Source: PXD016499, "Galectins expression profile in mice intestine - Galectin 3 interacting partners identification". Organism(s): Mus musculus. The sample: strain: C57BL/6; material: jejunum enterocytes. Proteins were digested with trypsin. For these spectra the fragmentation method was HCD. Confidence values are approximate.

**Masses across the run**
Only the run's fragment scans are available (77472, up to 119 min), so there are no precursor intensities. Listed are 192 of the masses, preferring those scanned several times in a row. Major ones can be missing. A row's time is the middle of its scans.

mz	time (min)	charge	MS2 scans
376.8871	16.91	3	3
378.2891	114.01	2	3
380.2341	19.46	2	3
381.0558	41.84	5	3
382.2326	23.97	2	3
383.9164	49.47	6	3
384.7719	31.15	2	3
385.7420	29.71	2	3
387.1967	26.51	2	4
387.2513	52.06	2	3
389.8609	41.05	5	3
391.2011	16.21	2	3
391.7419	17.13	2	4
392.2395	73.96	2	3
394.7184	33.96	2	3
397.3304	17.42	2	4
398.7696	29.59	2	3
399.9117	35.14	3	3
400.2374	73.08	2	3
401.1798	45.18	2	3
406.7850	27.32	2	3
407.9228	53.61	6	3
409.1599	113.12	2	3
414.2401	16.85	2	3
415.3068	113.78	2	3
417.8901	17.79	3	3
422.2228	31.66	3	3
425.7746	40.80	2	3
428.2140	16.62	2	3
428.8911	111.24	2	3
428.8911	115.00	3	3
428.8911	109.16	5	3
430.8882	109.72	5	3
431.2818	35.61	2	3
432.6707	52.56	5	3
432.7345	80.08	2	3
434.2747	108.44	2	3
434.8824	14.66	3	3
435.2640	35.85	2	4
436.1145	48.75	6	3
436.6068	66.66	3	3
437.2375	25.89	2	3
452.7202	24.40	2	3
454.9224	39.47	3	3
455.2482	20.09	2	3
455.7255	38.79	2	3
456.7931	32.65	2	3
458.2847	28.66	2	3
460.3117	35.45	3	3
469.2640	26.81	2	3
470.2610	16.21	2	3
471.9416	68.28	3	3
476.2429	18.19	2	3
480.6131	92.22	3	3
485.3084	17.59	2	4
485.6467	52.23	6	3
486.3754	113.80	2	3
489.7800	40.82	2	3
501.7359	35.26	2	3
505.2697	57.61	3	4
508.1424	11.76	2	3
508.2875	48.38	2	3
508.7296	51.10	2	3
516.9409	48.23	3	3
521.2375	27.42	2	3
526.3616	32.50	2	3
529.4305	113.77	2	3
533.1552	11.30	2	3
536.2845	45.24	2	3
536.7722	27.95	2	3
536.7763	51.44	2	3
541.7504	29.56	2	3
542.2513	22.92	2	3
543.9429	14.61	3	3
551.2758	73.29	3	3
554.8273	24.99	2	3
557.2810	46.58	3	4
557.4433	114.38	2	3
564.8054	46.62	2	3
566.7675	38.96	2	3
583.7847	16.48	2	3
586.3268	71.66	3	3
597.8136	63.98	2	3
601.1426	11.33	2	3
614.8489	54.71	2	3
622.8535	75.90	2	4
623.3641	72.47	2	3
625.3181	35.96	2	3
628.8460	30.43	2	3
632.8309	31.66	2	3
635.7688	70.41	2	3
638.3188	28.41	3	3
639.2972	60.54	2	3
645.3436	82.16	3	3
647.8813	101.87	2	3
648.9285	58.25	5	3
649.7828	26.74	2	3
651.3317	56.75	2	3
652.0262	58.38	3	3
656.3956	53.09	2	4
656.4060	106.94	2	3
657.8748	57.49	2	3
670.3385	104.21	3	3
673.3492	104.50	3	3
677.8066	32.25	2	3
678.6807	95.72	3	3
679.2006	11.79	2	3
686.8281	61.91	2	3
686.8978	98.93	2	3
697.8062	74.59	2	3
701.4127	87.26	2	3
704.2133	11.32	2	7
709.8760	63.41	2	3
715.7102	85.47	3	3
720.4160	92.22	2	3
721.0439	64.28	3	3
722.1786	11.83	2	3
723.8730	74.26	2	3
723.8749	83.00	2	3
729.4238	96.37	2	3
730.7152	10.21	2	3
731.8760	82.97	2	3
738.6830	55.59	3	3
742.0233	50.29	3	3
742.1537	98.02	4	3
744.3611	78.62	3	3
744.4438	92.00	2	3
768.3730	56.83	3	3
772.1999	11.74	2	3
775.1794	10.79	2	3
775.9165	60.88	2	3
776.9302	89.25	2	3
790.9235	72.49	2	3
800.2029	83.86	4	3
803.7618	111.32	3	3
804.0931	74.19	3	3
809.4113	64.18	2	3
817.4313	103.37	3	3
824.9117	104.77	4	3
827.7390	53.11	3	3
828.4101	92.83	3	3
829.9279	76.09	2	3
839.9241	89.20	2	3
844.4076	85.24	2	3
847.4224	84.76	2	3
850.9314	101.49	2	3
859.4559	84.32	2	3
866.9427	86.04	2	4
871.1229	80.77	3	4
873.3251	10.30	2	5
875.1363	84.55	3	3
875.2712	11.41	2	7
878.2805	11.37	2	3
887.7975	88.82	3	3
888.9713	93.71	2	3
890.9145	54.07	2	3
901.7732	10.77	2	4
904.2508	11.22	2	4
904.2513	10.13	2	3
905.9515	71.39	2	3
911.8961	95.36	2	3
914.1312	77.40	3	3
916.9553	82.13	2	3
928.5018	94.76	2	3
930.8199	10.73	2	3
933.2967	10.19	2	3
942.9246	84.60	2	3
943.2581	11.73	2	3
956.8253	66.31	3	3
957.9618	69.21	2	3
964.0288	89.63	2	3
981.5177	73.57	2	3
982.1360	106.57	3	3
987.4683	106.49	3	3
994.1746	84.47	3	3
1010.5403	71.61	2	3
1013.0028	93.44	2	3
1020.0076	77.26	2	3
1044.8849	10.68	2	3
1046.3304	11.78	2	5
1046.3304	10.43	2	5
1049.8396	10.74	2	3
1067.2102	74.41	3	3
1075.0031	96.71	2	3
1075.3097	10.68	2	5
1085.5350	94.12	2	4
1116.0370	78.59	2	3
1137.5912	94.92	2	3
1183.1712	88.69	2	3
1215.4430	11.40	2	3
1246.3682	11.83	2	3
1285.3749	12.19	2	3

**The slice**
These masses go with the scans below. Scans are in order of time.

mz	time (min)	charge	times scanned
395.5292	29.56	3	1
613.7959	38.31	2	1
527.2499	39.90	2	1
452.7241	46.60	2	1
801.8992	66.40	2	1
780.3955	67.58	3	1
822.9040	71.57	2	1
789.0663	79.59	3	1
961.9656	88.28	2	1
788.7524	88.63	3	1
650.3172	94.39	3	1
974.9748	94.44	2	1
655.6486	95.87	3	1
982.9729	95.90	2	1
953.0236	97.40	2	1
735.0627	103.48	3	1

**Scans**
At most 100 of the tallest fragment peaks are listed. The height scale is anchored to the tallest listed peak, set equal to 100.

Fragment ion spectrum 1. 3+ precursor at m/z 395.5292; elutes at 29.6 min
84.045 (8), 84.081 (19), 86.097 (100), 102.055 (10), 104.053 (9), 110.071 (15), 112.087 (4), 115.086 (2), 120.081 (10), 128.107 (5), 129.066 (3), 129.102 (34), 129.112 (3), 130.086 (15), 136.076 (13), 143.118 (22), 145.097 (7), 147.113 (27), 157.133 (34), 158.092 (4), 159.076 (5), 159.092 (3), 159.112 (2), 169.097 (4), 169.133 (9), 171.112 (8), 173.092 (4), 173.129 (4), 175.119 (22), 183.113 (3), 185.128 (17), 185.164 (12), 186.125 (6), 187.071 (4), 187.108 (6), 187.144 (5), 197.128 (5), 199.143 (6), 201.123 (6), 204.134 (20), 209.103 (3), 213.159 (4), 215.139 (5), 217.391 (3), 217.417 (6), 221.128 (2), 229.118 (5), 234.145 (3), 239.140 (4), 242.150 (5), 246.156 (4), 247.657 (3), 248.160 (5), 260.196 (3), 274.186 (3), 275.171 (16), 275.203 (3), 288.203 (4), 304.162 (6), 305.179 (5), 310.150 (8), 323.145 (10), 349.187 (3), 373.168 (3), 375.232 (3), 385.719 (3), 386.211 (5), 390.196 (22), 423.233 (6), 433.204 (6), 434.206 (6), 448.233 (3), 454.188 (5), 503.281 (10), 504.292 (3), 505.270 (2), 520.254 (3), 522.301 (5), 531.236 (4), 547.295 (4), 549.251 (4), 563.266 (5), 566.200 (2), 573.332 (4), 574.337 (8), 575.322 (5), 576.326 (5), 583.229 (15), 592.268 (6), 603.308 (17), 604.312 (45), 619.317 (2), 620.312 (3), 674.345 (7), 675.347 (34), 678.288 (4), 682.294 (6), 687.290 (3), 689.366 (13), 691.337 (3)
Fragment matches: 147.113 = y1+ +K; 204.134 = y2+ +G; 275.171 = y3+ +A; 390.196 = y4+ +D; 503.281 = y5+ +L; 323.145 = b3+ +ANH; 454.188 = b4+ +M; 583.229 = b5+ +E; 682.294 = b6+ +V; 129.102 = y1-H2O+; 130.086 = y1-NH3+; 186.125 = y2-H2O+; 187.108 = y2-NH3+; 373.168 = y4-NH3+; 566.200 = b5-NH3+; 158.092 = a2+; 84.045 = Imm-E-H2O; 84.081 = Imm-K-NH3; 86.097 = Imm-L/I; 102.055 = Imm-E; 104.053 = Imm-M; 110.071 = Imm-H
Best candidate: ANHMEVLDAGK
Probability correct: 99%
Likely interfering peptide: TAHIVLEDGTK [z=3] - 173.092 = b2+; 248.160 = y2+; 305.179 = y3+; 310.150 = b3+; 423.233 = b4+; 522.301 = b5+; 549.251 = y5+

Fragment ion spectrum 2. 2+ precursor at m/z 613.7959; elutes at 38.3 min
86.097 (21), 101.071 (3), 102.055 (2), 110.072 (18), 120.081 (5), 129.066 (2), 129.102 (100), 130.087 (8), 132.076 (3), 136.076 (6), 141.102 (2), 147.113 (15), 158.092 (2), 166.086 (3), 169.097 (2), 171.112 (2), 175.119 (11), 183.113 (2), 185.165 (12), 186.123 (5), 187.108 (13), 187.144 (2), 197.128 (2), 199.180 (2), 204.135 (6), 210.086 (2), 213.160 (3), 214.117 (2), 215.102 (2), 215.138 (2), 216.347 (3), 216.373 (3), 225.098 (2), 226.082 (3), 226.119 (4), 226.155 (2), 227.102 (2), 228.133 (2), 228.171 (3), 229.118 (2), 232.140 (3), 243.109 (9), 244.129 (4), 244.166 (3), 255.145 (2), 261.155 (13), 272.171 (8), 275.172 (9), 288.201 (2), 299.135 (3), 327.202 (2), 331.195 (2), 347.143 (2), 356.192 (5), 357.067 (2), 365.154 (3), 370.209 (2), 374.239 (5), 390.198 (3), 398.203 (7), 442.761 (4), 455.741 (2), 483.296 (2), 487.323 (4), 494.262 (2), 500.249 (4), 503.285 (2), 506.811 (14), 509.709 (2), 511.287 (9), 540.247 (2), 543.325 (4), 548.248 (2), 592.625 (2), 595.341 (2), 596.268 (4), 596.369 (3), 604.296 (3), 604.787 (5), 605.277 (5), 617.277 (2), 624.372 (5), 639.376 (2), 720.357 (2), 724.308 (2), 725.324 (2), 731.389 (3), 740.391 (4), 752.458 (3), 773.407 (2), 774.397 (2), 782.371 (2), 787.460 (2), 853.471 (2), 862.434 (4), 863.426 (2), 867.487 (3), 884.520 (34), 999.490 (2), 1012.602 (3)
Relative to scan 1, this peptide measures about 42.01 Da heavier. Shared peaks include scan 1's y1+, y2+, y3+, y4+ and y5+. Moved by the same mass: scan 1's b3+ to 365.154, b6+ to 724.308.
Fragment matches: 147.113 = y1+ +K; 204.135 = y2+ +G; 275.172 = y3+ +A; 390.198 = y4+ +D; 503.285 = y5+ +L; 731.389 = y7+ +EV; 862.434 = y8+ +M; 999.490 = y9+ +H; 500.249 = y9++; 365.154 = b3+ +(ac)-ANH; 724.308 = b6+ +MEV; 129.102 = y1-H2O+; 130.087 = y1-NH3+; 186.123 = y2-H2O+; 187.108 = y2-NH3+; 210.086 = b2-H2O+; 347.143 = b3-H2O+; 604.787 = p-H2O++; 605.277 = p-NH3++; 86.097 = Imm-L/I; 102.055 = Imm-E; 110.072 = Imm-H
Best candidate: (ac)-ANHMEVLDAGK
Probability correct: 85%

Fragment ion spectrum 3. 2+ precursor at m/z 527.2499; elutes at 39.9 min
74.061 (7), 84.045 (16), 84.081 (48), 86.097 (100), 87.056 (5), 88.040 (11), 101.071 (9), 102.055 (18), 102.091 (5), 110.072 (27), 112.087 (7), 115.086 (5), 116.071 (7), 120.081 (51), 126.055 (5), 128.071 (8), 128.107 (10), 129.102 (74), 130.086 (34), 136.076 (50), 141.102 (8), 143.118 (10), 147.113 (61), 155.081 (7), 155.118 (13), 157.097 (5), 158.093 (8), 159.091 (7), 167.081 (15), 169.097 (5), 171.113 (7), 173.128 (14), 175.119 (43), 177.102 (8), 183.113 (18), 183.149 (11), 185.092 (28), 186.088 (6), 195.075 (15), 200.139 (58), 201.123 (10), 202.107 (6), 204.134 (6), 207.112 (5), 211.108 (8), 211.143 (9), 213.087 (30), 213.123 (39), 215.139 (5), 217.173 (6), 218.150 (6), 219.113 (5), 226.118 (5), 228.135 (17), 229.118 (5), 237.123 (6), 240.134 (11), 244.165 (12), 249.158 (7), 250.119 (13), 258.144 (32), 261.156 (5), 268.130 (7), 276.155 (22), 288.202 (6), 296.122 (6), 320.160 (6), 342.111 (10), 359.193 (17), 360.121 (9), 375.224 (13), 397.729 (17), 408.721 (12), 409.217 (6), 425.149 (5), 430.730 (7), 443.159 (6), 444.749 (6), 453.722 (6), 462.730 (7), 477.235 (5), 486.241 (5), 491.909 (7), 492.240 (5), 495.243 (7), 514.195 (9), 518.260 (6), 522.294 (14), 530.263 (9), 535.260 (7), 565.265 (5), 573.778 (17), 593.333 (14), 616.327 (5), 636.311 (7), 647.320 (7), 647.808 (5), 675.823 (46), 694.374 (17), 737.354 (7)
Fragment matches: 147.113 = y1+ +K; 276.155 = y2+ +E; 375.224 = y3+ +V; 522.294 = y4+ +F; 593.333 = y5+ +A; 694.374 = y6+ +T; 213.087 = b2+ +(+26)-EG; 360.121 = b3+ +M(ox); 129.102 = y1-H2O+; 130.086 = y1-NH3+; 258.144 = y2-H2O+; 195.075 = b2-H2O+; 296.122 = b3-CH4SO+; 342.111 = b3-H2O+; 443.159 = b4-H2O+; 514.195 = b5-H2O+; 128.071 = a1+; 185.092 = a2+; 320.160 = TAF internal; 74.061 = Imm-T; 84.045 = Imm-E-H2O; 84.081 = Imm-K-NH3; 102.055 = Imm-E; 120.081 = Imm-F
Best candidate: (+26)-EGM(ox)TAFVEK
Probability correct: 70%

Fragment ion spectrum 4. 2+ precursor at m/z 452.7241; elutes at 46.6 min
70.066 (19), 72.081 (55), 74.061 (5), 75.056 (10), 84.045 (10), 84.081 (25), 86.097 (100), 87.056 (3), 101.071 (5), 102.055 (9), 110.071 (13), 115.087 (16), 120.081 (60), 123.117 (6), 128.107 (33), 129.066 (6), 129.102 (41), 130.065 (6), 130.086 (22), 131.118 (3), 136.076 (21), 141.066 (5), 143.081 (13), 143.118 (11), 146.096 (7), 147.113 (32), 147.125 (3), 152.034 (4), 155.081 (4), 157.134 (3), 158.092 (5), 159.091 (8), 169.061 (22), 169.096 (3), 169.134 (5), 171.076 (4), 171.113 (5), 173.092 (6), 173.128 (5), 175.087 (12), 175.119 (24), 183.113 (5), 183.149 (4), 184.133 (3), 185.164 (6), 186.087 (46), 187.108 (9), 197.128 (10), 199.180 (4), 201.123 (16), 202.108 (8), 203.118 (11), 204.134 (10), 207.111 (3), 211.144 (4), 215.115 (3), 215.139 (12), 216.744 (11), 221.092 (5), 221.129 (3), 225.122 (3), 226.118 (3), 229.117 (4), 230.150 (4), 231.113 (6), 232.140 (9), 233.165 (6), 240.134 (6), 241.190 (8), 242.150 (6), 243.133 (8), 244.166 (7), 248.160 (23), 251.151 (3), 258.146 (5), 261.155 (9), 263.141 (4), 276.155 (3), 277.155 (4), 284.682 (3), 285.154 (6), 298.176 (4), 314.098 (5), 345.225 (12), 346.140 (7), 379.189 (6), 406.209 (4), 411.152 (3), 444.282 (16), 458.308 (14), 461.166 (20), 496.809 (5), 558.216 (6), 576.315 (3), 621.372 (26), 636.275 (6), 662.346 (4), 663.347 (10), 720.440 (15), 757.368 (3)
Fragment matches: nothing assigned
Best candidate: unassigned

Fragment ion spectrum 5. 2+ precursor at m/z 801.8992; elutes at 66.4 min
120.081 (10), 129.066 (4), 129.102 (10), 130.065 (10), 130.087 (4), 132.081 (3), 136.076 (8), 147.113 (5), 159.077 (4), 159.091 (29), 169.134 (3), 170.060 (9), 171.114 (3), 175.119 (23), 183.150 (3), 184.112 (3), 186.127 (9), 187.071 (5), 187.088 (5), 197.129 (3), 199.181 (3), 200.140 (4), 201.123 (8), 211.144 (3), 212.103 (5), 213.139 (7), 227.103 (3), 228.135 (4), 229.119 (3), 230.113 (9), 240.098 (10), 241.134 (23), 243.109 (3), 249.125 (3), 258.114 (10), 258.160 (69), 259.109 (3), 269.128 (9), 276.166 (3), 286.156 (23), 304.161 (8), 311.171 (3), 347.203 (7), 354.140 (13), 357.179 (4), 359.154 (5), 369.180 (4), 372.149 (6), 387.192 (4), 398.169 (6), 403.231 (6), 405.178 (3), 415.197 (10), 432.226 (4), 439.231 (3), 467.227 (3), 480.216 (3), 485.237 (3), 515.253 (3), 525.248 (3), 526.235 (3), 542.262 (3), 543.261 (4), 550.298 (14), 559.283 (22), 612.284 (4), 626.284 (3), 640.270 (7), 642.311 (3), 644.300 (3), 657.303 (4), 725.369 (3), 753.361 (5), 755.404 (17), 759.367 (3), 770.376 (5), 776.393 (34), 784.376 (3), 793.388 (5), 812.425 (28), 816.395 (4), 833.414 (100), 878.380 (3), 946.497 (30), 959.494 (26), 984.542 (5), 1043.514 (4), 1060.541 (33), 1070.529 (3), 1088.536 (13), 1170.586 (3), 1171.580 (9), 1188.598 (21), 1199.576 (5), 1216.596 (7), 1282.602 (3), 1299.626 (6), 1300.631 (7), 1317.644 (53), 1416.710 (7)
Fragment matches: 175.119 = y1+ +R; 304.161 = y2+ +E; 403.231 = y3+ +V; 550.298 = y4+ +F; 776.393 = y6+ +PE; 833.414 = y7+ +G; 946.497 = y8+ +L; 1060.541 = y9+ +N; 1188.598 = y10+ +Q; 1317.644 = y11+ +E; 1416.710 = y12+ +V; 286.156 = b2+ +WV; 415.197 = b3+ +E; 543.261 = b4+ +Q; 657.303 = b5+ +N; 770.376 = b6+ +L; 1299.626 = b11+; 759.367 = y6-NH3+; 816.395 = y7-NH3+; 1043.514 = y9-NH3+; 1170.586 = y10-H2O+; 1171.580 = y10-NH3+; 525.248 = b4-H2O+; 526.235 = b4-NH3+; 640.270 = b5-NH3+; 753.361 = b6-NH3+; 1282.602 = b11-NH3+; 258.160 = a2+; 793.388 = p-NH3++; 171.114 = LG internal; 200.140 = NL-CO internal; 201.123 = VE-CO internal; 227.103 = PE internal; 228.135 = NL internal; 229.119 = VE internal; 243.109 = QN internal; 354.140 = EQN-H2O internal; 357.179 = VEQ internal; 372.149 = EQN internal; 485.237 = EQNL internal; 120.081 = Imm-F; 159.091 = Imm-W; 1300.631 = b11+ M+1
Best candidate: WVEQNLGPEFVER
Probability correct: 99%

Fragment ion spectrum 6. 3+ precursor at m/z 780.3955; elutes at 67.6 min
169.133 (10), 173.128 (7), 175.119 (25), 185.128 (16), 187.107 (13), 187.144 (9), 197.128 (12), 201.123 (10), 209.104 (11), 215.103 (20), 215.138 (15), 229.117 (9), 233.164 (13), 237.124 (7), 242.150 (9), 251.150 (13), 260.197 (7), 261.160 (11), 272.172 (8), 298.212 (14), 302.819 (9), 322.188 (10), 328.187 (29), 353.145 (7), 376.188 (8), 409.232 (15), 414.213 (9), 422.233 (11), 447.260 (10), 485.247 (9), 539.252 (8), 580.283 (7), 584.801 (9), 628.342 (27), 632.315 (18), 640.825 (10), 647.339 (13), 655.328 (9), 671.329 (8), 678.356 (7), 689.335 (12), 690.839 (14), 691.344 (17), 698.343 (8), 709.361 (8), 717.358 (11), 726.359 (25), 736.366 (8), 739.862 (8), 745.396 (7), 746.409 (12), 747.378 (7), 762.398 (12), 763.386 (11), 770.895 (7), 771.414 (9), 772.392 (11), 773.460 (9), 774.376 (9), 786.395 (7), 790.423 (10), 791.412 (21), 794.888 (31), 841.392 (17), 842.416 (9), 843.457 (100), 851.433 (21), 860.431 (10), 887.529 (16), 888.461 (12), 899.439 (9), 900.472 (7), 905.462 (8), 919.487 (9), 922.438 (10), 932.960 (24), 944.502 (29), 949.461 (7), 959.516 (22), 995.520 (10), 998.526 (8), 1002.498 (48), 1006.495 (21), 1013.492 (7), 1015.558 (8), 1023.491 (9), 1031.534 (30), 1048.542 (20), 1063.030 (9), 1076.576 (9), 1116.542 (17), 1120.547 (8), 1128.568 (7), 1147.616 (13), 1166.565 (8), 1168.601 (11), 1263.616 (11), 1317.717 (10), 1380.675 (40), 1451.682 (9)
Fragment matches: 175.119 = y1+ +R; 647.339 = y5+; 746.409 = y6+ +V; 843.457 = y7+ +P; 422.233 = y7++; 944.502 = y8+ +T; 1031.534 = y9+ +S; 1168.601 = y10+ +H; 584.801 = y10++; 1380.675 = y12+ +PD; 690.839 = y12++; 726.359 = y13++ +A; 794.888 = y14++ +H; 851.433 = y15++ +L; 932.960 = y16++ +Y; 1006.495 = y17++ +F; 671.329 = y17+++; 1063.030 = y18++ +L; 1120.547 = y19++ +D; 215.103 = b2+ +VD; 328.187 = b3+ +L; 888.461 = b7+; 698.343 = b12++; 717.358 = y13-H2O++; 842.416 = y15-H2O++; 689.335 = b12-H2O++; 739.862 = b13-H2O++; 187.107 = a2+; 169.133 = PV-CO internal; 187.144 = TL-CO internal; 197.128 = PV internal; 201.123 = DL-CO internal; 209.104 = HA internal; 215.138 = TL internal; 229.117 = DL internal; 233.164 = LF-CO internal; 251.150 = LH internal; 261.160 = LF internal; 322.188 = LHA internal; 376.188 = DLF internal; 414.213 = YLH internal; 485.247 = YLHA internal; 539.252 = DLFY internal; 691.344 = y12++ M+1
Best candidate: VDLFYLHAPDHSTPVEETLR
Probability correct: 99%
Likely interfering peptide: LALFNPDVSWDRK [z=2] - 185.128 = b2+; 298.212 = b3+; 790.423 = y6+; 1002.498 = y8+; 1116.542 = y9+; 1263.616 = y10+

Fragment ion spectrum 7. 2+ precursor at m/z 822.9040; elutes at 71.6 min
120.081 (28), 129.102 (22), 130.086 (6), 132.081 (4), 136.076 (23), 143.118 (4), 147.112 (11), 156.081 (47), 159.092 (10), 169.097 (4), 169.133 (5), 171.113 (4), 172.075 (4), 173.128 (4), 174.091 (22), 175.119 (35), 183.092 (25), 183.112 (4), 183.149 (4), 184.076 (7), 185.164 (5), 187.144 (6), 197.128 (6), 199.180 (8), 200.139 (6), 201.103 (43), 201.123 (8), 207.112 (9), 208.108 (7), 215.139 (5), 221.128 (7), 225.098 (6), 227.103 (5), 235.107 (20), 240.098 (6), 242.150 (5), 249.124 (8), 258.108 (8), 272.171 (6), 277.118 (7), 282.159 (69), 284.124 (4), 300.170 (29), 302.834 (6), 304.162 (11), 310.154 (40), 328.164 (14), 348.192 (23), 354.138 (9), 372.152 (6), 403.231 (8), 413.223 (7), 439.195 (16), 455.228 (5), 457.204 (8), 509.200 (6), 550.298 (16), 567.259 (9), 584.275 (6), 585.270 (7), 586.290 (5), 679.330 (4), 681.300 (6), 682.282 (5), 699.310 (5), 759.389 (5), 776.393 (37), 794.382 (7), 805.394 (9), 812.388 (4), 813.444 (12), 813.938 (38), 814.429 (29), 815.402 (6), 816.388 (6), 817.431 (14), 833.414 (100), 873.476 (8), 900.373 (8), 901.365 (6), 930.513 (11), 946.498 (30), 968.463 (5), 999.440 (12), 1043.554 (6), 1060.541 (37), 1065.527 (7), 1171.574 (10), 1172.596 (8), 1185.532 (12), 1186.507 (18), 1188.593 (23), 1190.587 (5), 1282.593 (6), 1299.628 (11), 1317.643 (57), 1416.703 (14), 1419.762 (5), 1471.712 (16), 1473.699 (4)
Compared with scan 5, this peptide measures about 42.01 Da heavier. Recurring here: that scan's y4+, y6+, y7+, y8+, y9+, y10+, y11+ and y12+. Moved by the same mass: that scan's b2+ to 328.164, b3+ to 457.204, b4+ to 585.270, b5+ to 699.310, b6+ to 812.388.
Fragment matches: 175.119 = y1+ +R; 304.162 = y2+ +E; 403.231 = y3+ +V; 550.298 = y4+ +F; 679.330 = y5+ +E; 776.393 = y6+ +P; 833.414 = y7+ +G; 946.498 = y8+ +L; 1060.541 = y9+ +N; 1188.593 = y10+ +Q; 1317.643 = y11+ +E; 1416.703 = y12+ +V; 328.164 = b2+ +(ac)-WV; 457.204 = b3+ +E; 585.270 = b4+ +Q; 699.310 = b5+ +N; 812.388 = b6+ +L; 815.402 = y7-H2O+; 816.388 = y7-NH3+; 1171.574 = y10-NH3+; 586.290 = y10-NH3++; 1299.628 = y11-H2O+; 310.154 = b2-H2O+; 439.195 = b3-H2O+; 567.259 = b4-H2O+; 681.300 = b5-H2O+; 682.282 = b5-NH3+; 794.382 = b6-H2O+; 201.103 = a1+; 300.170 = a2+; 143.118 = LG-CO internal; 171.113 = LG internal; 227.103 = PE internal; 240.098 = EQ-H2O internal; 249.124 = EF-CO internal; 258.108 = EQ internal; 277.118 = EF internal; 284.124 = GPE internal; 354.138 = EQN-H2O internal; 372.152 = EQN internal; 120.081 = Imm-F; 159.092 = Imm-W
Best candidate: (ac)-WVEQNLGPEFVER
Probability correct: 80%

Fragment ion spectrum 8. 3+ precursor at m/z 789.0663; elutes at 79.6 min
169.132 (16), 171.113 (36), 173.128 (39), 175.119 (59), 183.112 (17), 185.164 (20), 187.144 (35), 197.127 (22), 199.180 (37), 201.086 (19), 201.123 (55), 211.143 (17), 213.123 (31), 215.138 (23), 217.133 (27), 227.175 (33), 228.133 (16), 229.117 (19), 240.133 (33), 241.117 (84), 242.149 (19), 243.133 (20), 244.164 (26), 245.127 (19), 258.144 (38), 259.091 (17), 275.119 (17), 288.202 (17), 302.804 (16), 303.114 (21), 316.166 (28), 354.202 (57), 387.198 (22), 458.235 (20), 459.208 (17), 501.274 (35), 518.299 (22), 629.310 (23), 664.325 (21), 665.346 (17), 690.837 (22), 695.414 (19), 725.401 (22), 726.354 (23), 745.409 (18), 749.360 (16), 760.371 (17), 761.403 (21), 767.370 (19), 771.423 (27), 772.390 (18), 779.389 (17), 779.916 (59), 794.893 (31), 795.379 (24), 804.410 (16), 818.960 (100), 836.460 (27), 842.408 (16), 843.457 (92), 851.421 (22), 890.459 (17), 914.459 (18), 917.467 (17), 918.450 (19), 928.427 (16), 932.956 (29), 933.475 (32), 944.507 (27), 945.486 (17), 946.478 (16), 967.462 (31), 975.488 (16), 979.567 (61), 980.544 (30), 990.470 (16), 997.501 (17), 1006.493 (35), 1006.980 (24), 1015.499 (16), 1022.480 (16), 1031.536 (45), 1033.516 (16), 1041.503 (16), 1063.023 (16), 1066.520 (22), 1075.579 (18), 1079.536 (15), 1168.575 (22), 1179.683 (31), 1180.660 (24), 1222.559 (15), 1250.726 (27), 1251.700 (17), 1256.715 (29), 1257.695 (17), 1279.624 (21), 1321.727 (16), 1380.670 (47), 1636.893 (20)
Relative to scan 6, the neutral mass is about 26.01 Da heavier. The peaks in common include scan 6's y12+, y12++, y13++, y14++, y15++, y16++, y17++ and y18++. Moved by the same mass: scan 6's b2+ to 241.117, b3+ to 354.202, b7+ to 914.459.
Fragment matches: 175.119 = y1+ +R; 288.202 = y2+ +L; 518.299 = y4+ +ET; 843.457 = y7+ +PVE; 944.507 = y8+ +T; 1031.536 = y9+ +S; 1168.575 = y10+ +H; 1380.670 = y12+ +PD; 690.837 = y12++; 726.354 = y13++ +A; 794.893 = y14++ +H; 851.421 = y15++ +L; 932.956 = y16++ +Y; 1006.493 = y17++ +F; 1063.023 = y18++ +L; 241.117 = b2+ +(+26)-VD; 354.202 = b3+ +L; 501.274 = b4+ +F; 664.325 = b5+ +Y; 914.459 = b7+ +LH; 997.501 = y17-H2O++; 213.123 = a2+; 459.208 = VEET internal
Best candidate: (+26)-VDLFYLHAPDHSTPVEETLR
Probability correct: 85%

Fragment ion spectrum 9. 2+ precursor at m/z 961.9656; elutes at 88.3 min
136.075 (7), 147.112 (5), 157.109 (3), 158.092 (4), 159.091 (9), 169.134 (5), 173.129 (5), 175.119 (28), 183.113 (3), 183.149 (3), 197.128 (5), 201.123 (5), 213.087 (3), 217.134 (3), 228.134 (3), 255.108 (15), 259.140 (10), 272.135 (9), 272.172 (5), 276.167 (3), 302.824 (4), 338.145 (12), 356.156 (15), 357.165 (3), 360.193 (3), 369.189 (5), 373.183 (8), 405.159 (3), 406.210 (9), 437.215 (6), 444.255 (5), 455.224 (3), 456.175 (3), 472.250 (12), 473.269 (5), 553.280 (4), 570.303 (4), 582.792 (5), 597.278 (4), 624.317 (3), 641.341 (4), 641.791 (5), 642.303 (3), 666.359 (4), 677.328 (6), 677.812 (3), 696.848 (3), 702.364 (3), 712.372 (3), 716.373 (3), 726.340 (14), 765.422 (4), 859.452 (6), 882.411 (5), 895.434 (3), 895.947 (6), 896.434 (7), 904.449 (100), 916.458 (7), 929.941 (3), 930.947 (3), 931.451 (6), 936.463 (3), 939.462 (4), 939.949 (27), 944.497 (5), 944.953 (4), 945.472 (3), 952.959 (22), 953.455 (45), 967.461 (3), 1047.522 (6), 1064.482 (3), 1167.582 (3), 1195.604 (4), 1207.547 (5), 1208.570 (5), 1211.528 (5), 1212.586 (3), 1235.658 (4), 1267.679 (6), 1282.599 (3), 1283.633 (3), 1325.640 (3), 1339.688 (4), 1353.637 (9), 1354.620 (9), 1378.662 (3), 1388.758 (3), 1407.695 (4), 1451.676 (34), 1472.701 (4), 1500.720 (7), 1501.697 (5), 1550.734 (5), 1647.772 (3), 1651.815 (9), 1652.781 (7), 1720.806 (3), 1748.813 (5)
Fragment matches: 175.119 = y1+ +R; 276.167 = y2+ +T; 570.303 = y4+ +FF; 641.341 = y5+ +A; 712.372 = y6+ +A; 859.452 = y7+ +F; 1047.522 = y9+ +ST; 1207.547 = y10+ +C(cam); 1354.620 = y11+ +F; 677.812 = y11++; 1451.676 = y12+ +P; 726.340 = y12++; 1550.734 = y13+ +V; 1651.815 = y14+ +T; 904.449 = y15++ +R; 272.135 = b2+ +DR; 373.183 = b3+ +T; 472.250 = b4+ +V; 716.373 = b6+ +PF; 1064.482 = b9+ +C(cam)ST; 1211.528 = b10+ +F; 1282.599 = b11+ +A; 641.791 = b11++; 1353.637 = b12+ +A; 677.328 = b12++; 1647.772 = b14+ +FF; 1748.813 = b15+ +T; 157.109 = y1-H2O+; 158.092 = y1-NH3+; 259.140 = y2-NH3+; 406.210 = y3-NH3+; 553.280 = y4-NH3+; 624.317 = y5-NH3+; 895.434 = y15-H2O++; 895.947 = y15-NH3++; 255.108 = b2-NH3+; 356.156 = b3-NH3+; 455.224 = b4-NH3+; 597.278 = b10-H2O++; 444.255 = a4+; 1720.806 = a15+; 952.959 = p-H2O++; 953.455 = p-NH3++; 169.134 = VP-CO internal; 173.129 = TV-CO internal; 183.113 = TV-H2O internal; 197.128 = VP internal; 201.123 = TV internal; 405.159 = PFC(cam) internal; 437.215 = FAAF internal
Best candidate: DRTVPFC(cam)STFAAFFTR
Probability correct: 99%

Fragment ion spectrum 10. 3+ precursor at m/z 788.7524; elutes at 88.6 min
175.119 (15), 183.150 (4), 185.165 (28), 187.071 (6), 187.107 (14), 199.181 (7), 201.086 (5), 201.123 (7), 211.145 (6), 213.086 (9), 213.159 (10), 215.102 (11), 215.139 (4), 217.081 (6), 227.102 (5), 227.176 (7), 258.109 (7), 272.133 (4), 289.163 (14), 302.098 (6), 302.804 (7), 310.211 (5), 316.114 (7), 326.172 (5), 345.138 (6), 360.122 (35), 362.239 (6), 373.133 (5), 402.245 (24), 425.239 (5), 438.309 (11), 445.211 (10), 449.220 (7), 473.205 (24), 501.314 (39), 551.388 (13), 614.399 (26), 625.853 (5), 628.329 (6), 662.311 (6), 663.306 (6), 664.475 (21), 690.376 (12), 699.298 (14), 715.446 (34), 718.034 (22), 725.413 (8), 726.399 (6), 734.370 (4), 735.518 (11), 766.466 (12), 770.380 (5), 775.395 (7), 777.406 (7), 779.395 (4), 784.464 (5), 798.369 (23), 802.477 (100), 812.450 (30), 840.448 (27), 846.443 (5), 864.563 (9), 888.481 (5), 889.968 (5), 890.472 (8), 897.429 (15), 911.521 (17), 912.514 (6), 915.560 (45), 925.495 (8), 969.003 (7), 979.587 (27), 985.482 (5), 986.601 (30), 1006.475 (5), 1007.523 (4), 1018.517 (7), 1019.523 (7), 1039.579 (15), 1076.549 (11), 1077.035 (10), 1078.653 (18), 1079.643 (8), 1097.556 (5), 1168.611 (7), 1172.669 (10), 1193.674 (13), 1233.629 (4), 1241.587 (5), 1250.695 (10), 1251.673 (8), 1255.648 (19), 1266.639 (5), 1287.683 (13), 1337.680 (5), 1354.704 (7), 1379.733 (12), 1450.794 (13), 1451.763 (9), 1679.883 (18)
Fragment matches: 362.239 = y3+ +SKK; 725.413 = y6+ +SYL; 812.450 = y7+ +S; 911.521 = y8+ +V; 1039.579 = y9+ +Q; 1168.611 = y10+ +E; 1255.648 = y11+ +S; 628.329 = y11++; 1354.704 = y12+ +V; 1679.883 = y15+ +PEV; 840.448 = y15++; 1076.549 = y19++; 718.034 = y19+++; 213.159 = b2+ +LV; 310.211 = b3+ +P; 425.239 = b4+ +D; 1337.680 = y12-NH3+; 888.481 = y16-NH3++; 185.165 = a2+
Best candidate: LVPDM(ox)IPEVVSEQVSSYLSKK
Probability correct: 99%
Likely interfering peptide: KPLVIIAEDVDGEALSTLVLNR [z=3] - 175.119 = y1+; 289.163 = y2+; 402.245 = y3+; 438.309 = b4+; 501.314 = y4+; 551.388 = b5+; 614.399 = y5+; 664.475 = b6+; 715.446 = y6+; 802.477 = y7+; 915.560 = y8+; 979.587 = b9+; 986.601 = y9+; 1078.653 = b10+; 1172.669 = y11+; 1193.674 = b11+; 1250.695 = b12+; 1287.683 = y12+; 1379.733 = b13+

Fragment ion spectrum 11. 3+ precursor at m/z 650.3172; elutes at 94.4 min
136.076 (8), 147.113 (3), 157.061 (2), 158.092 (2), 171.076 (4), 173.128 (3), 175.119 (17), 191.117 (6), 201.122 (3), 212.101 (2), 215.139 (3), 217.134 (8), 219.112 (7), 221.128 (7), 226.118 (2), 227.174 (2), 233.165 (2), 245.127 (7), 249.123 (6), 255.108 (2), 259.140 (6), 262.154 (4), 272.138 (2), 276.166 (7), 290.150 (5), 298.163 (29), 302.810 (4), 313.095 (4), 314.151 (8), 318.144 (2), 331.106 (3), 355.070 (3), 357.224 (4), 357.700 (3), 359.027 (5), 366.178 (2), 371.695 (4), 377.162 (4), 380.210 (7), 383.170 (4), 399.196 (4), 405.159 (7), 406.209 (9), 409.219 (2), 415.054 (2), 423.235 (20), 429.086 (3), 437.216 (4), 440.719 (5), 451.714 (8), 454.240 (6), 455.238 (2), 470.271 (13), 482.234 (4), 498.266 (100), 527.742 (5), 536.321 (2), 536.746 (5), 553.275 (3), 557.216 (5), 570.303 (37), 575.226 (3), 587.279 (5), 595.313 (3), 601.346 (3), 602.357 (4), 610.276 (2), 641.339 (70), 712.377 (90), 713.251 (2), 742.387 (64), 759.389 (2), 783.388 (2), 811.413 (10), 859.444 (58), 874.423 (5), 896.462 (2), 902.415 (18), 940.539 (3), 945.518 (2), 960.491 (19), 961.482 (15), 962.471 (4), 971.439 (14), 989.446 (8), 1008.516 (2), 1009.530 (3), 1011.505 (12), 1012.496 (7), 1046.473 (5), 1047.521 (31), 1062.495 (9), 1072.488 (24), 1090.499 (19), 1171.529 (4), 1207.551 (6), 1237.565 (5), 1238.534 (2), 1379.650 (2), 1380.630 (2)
Fragment matches: 175.119 = y1+ +R; 276.166 = y2+ +T; 423.235 = y3+ +F; 570.303 = y4+ +F; 641.339 = y5+ +A; 712.377 = y6+ +A; 859.444 = y7+ +F; 960.491 = y8+ +T; 1047.521 = y9+ +S; 1207.551 = y10+ +C(cam); 399.196 = b3+ +(+26)-DRT; 498.266 = b4+ +V; 595.313 = b5+ +P; 298.163 = b5++; 742.387 = b6+ +F; 371.695 = b6++; 902.415 = b7+ +C(cam); 451.714 = b7++; 989.446 = b8+ +S; 1090.499 = b9+ +T; 1237.565 = b10+ +F; 1379.650 = b12+ +AA; 158.092 = y1-NH3+; 259.140 = y2-NH3+; 406.209 = y3-NH3+; 553.275 = y4-NH3+; 971.439 = b8-H2O+; 1072.488 = b9-H2O+; 536.746 = b9-H2O++; 610.276 = b10-H2O++; 470.271 = a4+; 874.423 = a7+; 1062.495 = a9+; 173.128 = TV-CO internal; 191.117 = FA-CO internal; 201.122 = TV internal; 217.134 = PF-CO internal; 219.112 = FA internal; 221.128 = TF-CO internal; 245.127 = PF internal; 249.123 = TF internal; 290.150 = FAA internal; 357.224 = RTV internal; 366.178 = AFF internal; 405.159 = PFC(cam) internal; 437.216 = FAAF internal
Best candidate: (+26)-DRTVPFC(cam)STFAAFFTR
Probability correct: 30%

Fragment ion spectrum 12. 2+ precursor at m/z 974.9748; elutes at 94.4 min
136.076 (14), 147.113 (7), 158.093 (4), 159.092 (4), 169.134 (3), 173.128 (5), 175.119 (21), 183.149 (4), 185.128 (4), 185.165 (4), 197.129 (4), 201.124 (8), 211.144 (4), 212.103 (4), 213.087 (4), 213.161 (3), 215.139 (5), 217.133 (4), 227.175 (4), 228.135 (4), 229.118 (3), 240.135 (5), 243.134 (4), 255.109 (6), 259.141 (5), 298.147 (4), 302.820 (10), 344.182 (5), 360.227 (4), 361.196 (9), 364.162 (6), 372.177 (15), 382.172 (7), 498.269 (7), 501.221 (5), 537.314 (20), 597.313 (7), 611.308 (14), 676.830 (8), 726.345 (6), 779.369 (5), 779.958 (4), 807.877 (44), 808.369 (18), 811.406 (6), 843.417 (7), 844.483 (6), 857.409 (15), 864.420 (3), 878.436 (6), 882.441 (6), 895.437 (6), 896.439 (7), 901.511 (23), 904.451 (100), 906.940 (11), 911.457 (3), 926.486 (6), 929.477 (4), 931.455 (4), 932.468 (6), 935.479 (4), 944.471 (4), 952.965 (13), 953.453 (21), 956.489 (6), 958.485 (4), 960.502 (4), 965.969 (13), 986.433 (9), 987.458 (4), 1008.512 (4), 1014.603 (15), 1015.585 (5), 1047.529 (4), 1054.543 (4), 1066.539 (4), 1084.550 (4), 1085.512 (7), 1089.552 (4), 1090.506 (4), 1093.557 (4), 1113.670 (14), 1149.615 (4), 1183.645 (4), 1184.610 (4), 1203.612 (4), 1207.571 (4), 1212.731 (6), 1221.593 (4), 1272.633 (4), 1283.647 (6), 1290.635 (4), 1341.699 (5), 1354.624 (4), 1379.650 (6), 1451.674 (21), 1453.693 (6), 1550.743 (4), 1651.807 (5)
Compared with scan 9, the neutral mass is about 26.02 Da heavier. Shared peaks include that scan's y9+, y10+, y11+, y12+, y12++, y13+, y14+ and y15++. Shifted by that mass: scan 9's b2+ to 298.147, b4+ to 498.269, b9+ to 1090.506, b12+ to 1379.650.
Fragment matches: 175.119 = y1+ +R; 960.502 = y8+; 1047.529 = y9+ +S; 1207.571 = y10+ +C(cam); 1354.624 = y11+ +F; 1451.674 = y12+ +P; 726.345 = y12++; 1550.743 = y13+ +V; 1651.807 = y14+ +T; 904.451 = y15++ +R; 298.147 = b2+ +(+26)-DR; 498.269 = b4+ +TV; 1090.506 = b9+; 1379.650 = b12+ +FAA; 158.093 = y1-NH3+; 259.141 = y2-NH3+; 895.437 = y15-H2O++; 382.172 = b3-NH3+; 965.969 = p-H2O++
Best candidate: (+26)-DRTVPFC(cam)STFAAFFTR
Probability correct: 80%

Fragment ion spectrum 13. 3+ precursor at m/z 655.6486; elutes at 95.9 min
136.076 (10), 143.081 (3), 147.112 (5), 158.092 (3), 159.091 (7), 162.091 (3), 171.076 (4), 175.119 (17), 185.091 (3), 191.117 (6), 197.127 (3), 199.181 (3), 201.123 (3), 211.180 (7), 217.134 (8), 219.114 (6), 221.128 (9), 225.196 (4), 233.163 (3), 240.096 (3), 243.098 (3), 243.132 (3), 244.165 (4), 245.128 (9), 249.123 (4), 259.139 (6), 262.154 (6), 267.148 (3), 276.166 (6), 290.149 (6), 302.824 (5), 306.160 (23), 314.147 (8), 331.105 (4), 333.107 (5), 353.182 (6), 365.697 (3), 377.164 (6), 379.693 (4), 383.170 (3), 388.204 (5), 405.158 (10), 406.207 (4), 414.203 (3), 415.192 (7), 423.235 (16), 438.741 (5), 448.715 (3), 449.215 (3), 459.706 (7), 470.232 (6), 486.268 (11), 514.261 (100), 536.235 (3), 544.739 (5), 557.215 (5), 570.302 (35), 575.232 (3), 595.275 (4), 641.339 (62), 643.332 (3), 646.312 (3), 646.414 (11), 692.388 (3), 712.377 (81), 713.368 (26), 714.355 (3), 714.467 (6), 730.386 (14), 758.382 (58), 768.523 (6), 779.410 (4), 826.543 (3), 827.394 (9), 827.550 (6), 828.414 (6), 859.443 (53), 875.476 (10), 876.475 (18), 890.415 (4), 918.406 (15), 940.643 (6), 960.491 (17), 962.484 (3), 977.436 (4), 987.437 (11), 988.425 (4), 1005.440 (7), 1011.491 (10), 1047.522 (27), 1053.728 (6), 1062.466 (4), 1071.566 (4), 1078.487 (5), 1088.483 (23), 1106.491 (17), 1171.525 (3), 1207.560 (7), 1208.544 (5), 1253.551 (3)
Relative to scan 9, this peptide measures about 42.01 Da heavier. Recurring here: scan 9's y1+, y2+, y4+, y5+, y6+, y7+, y9+ and y10+. Shifted by that mass: scan 9's b2+ to 314.147, b3+ to 415.192, b4+ to 514.261, b6+ to 758.382, b9+ to 1106.491.
Fragment matches: 175.119 = y1+ +R; 276.166 = y2+ +T; 423.235 = y3+ +F; 570.302 = y4+ +F; 641.339 = y5+ +A; 712.377 = y6+ +A; 859.443 = y7+ +F; 960.491 = y8+ +T; 1047.522 = y9+ +S; 1207.560 = y10+ +C(cam); 314.147 = b2+ +(ac)-DR; 415.192 = b3+ +T; 514.261 = b4+ +V; 306.160 = b5++ +P; 758.382 = b6+ +F; 379.693 = b6++; 918.406 = b7+ +C(cam); 459.706 = b7++; 1005.440 = b8+ +S; 1106.491 = b9+ +T; 1253.551 = b10+ +F; 158.092 = y1-NH3+; 259.139 = y2-NH3+; 406.207 = y3-NH3+; 595.275 = y10-H2O++; 249.123 = b4-NH3++; 987.437 = b8-H2O+; 988.425 = b8-NH3+; 1088.483 = b9-H2O+; 544.739 = b9-H2O++; 486.268 = a4+; 730.386 = a6+; 890.415 = a7+; 143.081 = AA internal; 191.117 = FA-CO internal; 197.127 = VP internal; 201.123 = TV internal; 217.134 = PF-CO internal; 219.114 = FA internal; 245.128 = PF internal; 290.149 = FAA internal; 405.158 = PFC(cam) internal
Best candidate: (ac)-DRTVPFC(cam)STFAAFFTR
Probability correct: 85%

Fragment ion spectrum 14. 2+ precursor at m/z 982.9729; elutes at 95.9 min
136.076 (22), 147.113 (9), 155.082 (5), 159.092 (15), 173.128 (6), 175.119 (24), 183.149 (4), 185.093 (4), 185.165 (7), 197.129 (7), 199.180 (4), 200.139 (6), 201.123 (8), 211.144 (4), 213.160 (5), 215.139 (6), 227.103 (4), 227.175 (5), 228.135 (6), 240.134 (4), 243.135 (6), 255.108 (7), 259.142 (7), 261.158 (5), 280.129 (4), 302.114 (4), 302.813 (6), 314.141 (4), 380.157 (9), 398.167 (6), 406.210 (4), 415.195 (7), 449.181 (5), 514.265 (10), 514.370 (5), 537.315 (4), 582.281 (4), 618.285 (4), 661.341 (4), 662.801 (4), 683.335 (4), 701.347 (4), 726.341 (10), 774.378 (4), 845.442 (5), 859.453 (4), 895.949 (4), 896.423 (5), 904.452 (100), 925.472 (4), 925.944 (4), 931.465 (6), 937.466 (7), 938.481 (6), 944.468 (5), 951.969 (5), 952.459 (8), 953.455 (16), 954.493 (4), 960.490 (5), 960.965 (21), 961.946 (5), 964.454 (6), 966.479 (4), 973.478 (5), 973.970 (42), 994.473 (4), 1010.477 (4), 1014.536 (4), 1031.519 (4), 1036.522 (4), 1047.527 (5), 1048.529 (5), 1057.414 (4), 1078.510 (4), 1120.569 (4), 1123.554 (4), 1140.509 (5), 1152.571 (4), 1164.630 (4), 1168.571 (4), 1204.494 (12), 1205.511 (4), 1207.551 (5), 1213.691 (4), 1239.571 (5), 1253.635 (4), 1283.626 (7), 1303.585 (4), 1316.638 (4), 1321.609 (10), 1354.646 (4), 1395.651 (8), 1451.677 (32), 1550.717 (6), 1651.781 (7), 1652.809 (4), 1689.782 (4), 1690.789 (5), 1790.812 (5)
The same neutral mass as scan 13, at another charge and at about the same time. Shared peaks include that scan's b2+, b3+, b4+, y1+, y7+, y8+, y9+ and y10+.
Fragment matches: 175.119 = y1+ +R; 859.453 = y7+; 960.490 = y8+ +T; 1047.527 = y9+ +S; 1207.551 = y10+ +C(cam); 1354.646 = y11+ +F; 1451.677 = y12+ +P; 726.341 = y12++; 1550.717 = y13+ +V; 1651.781 = y14+ +T; 904.452 = y15++ +R; 314.141 = b2+ +(ac)-DR; 415.195 = b3+ +T; 514.265 = b4+ +V; 662.801 = b11++; 1395.651 = b12+ +A; 1689.782 = b14+ +FF; 1790.812 = b15+ +T; 259.142 = y2-NH3+; 406.210 = y3-NH3+; 895.949 = y15-NH3++; 398.167 = b3-NH3+; 618.285 = b10-H2O++; 973.970 = p-H2O++; 173.128 = TV-CO internal; 197.129 = VP internal; 201.123 = TV internal; 1048.529 = y9+ M+1; 1690.789 = b14+ M+1
Best candidate: (ac)-DRTVPFC(cam)STFAAFFTR
Probability correct: 70%

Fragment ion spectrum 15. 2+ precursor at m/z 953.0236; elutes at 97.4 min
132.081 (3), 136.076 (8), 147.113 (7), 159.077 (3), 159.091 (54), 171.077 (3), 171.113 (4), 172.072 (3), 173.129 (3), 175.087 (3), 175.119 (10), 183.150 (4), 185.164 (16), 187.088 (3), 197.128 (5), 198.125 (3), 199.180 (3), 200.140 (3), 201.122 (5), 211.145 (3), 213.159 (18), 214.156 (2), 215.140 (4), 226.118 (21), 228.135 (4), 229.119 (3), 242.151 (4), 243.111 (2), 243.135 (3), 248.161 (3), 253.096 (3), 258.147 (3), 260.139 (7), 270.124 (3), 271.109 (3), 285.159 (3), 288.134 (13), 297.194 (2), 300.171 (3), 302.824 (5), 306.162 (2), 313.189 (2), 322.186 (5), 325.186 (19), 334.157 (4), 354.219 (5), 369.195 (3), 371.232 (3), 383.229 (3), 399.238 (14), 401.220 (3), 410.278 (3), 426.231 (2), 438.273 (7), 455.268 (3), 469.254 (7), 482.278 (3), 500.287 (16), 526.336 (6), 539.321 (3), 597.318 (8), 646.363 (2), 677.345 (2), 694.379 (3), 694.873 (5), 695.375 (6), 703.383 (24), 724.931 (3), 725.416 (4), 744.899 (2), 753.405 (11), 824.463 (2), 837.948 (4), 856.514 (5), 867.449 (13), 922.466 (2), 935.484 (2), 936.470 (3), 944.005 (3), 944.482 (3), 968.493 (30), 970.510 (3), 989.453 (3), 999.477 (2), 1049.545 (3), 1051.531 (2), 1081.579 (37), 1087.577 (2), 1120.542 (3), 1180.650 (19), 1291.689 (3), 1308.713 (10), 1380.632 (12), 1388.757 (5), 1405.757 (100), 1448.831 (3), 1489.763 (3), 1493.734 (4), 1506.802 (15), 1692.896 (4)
Fragment matches: 175.119 = y1+ +R; 322.186 = y2+ +F; 469.254 = y3+ +F; 597.318 = y4+ +Q; 753.405 = y6+ +GV; 867.449 = y7+ +N; 968.493 = y8+ +T; 1081.579 = y9+ +L; 1180.650 = y10+ +V; 1405.757 = y12+ +PQ; 703.383 = y12++; 1506.802 = y13+ +T; 1692.896 = y14+ +W; 213.159 = b2+ +VL; 399.238 = b3+ +W; 500.287 = b4+ +T; 824.463 = b7+ +PQV; 1308.713 = b12+; 694.379 = y12-H2O++; 694.873 = y12-NH3++; 1489.763 = y13-NH3+; 744.899 = y13-H2O++; 837.948 = y14-H2O++; 482.278 = b4-H2O+; 1291.689 = b12-NH3+; 185.164 = a2+; 944.005 = p-H2O++; 172.072 = NG internal; 197.128 = LT-H2O internal; 198.125 = PQ-CO internal; 200.140 = QV-CO internal; 215.140 = LT internal; 226.118 = PQ internal; 228.135 = QV internal; 260.139 = WT-CO internal; 270.124 = WT-H2O internal; 288.134 = WT internal; 300.171 = LW internal; 325.186 = PQV internal; 401.220 = LWT internal; 426.231 = TPQV internal; 438.273 = PQVL internal; 539.321 = PQVLT internal; 159.091 = Imm-W; 695.375 = y12-NH3++ M+1
Best candidate: VLWTPQVLTNGVQFFR
Probability correct: 99%

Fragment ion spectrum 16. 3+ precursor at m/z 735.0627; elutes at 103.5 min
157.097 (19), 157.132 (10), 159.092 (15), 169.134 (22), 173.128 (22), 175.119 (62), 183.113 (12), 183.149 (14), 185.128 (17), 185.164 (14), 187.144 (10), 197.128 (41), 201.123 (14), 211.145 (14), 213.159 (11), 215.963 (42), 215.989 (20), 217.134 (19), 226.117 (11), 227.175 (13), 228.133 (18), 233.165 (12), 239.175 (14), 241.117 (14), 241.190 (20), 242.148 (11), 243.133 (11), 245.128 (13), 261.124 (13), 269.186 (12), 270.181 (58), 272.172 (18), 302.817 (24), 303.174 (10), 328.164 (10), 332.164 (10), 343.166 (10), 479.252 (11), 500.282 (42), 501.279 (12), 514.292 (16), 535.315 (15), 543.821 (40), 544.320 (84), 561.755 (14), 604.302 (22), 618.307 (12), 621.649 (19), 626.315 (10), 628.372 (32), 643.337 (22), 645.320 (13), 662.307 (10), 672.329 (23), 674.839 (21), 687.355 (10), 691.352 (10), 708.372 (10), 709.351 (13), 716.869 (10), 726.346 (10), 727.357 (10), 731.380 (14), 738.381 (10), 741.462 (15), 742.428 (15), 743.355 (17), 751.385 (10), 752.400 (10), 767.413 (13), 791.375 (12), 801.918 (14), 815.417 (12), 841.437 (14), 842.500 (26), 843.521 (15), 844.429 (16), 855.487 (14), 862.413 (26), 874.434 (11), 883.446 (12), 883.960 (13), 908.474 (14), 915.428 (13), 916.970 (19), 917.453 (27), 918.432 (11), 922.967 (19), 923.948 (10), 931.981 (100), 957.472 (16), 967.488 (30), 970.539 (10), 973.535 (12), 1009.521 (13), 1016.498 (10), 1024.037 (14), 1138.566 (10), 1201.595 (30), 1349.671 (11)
Fragment matches: 175.119 = y1+ +R; 272.172 = y2+ +P; 514.292 = y4+ +EI; 643.337 = y5+ +E; 855.487 = y7+ +LV; 716.869 = y12++; 801.918 = y14++ +AV; 883.446 = y15++ +Y; 931.981 = y16++ +P; 967.488 = y17++ +A; 1024.037 = y18++ +L; 157.097 = b2+ +GV; 270.181 = b3+ +L; 626.315 = y5-NH3+; 708.372 = y12-NH3++; 874.434 = y15-H2O++; 922.967 = y16-H2O++
Best candidate: GVLAPYAVPSELLLVEEIPR, carrying a calcium ion in place of two protons (+37.947 Da) at an undetermined site
Probability correct: 90%

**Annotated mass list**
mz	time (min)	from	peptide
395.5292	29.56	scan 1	ANHMEVLDAGK
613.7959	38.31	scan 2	(ac)-ANHMEVLDAGK
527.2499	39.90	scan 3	(+26)-EGM(ox)TAFVEK (uncertain)
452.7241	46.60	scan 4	unknown
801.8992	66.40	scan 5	WVEQNLGPEFVER
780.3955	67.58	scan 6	VDLFYLHAPDHSTPVEETLR
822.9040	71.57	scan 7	(ac)-WVEQNLGPEFVER (uncertain)
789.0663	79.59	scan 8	(+26)-VDLFYLHAPDHSTPVEETLR
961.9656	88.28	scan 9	DRTVPFC(cam)STFAAFFTR
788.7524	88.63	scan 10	LVPDM(ox)IPEVVSEQVSSYLSKK
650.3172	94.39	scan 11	(+26)-DRTVPFC(cam)STFAAFFTR (only a guess)
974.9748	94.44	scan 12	(+26)-DRTVPFC(cam)STFAAFFTR (uncertain)
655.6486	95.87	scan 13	(ac)-DRTVPFC(cam)STFAAFFTR
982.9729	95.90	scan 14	(ac)-DRTVPFC(cam)STFAAFFTR (uncertain)
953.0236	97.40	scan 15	VLWTPQVLTNGVQFFR
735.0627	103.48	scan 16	GVLAPYAVPSELLLVEEIPR with a calcium ion in place of two protons (+37.947 Da) (unlocalised)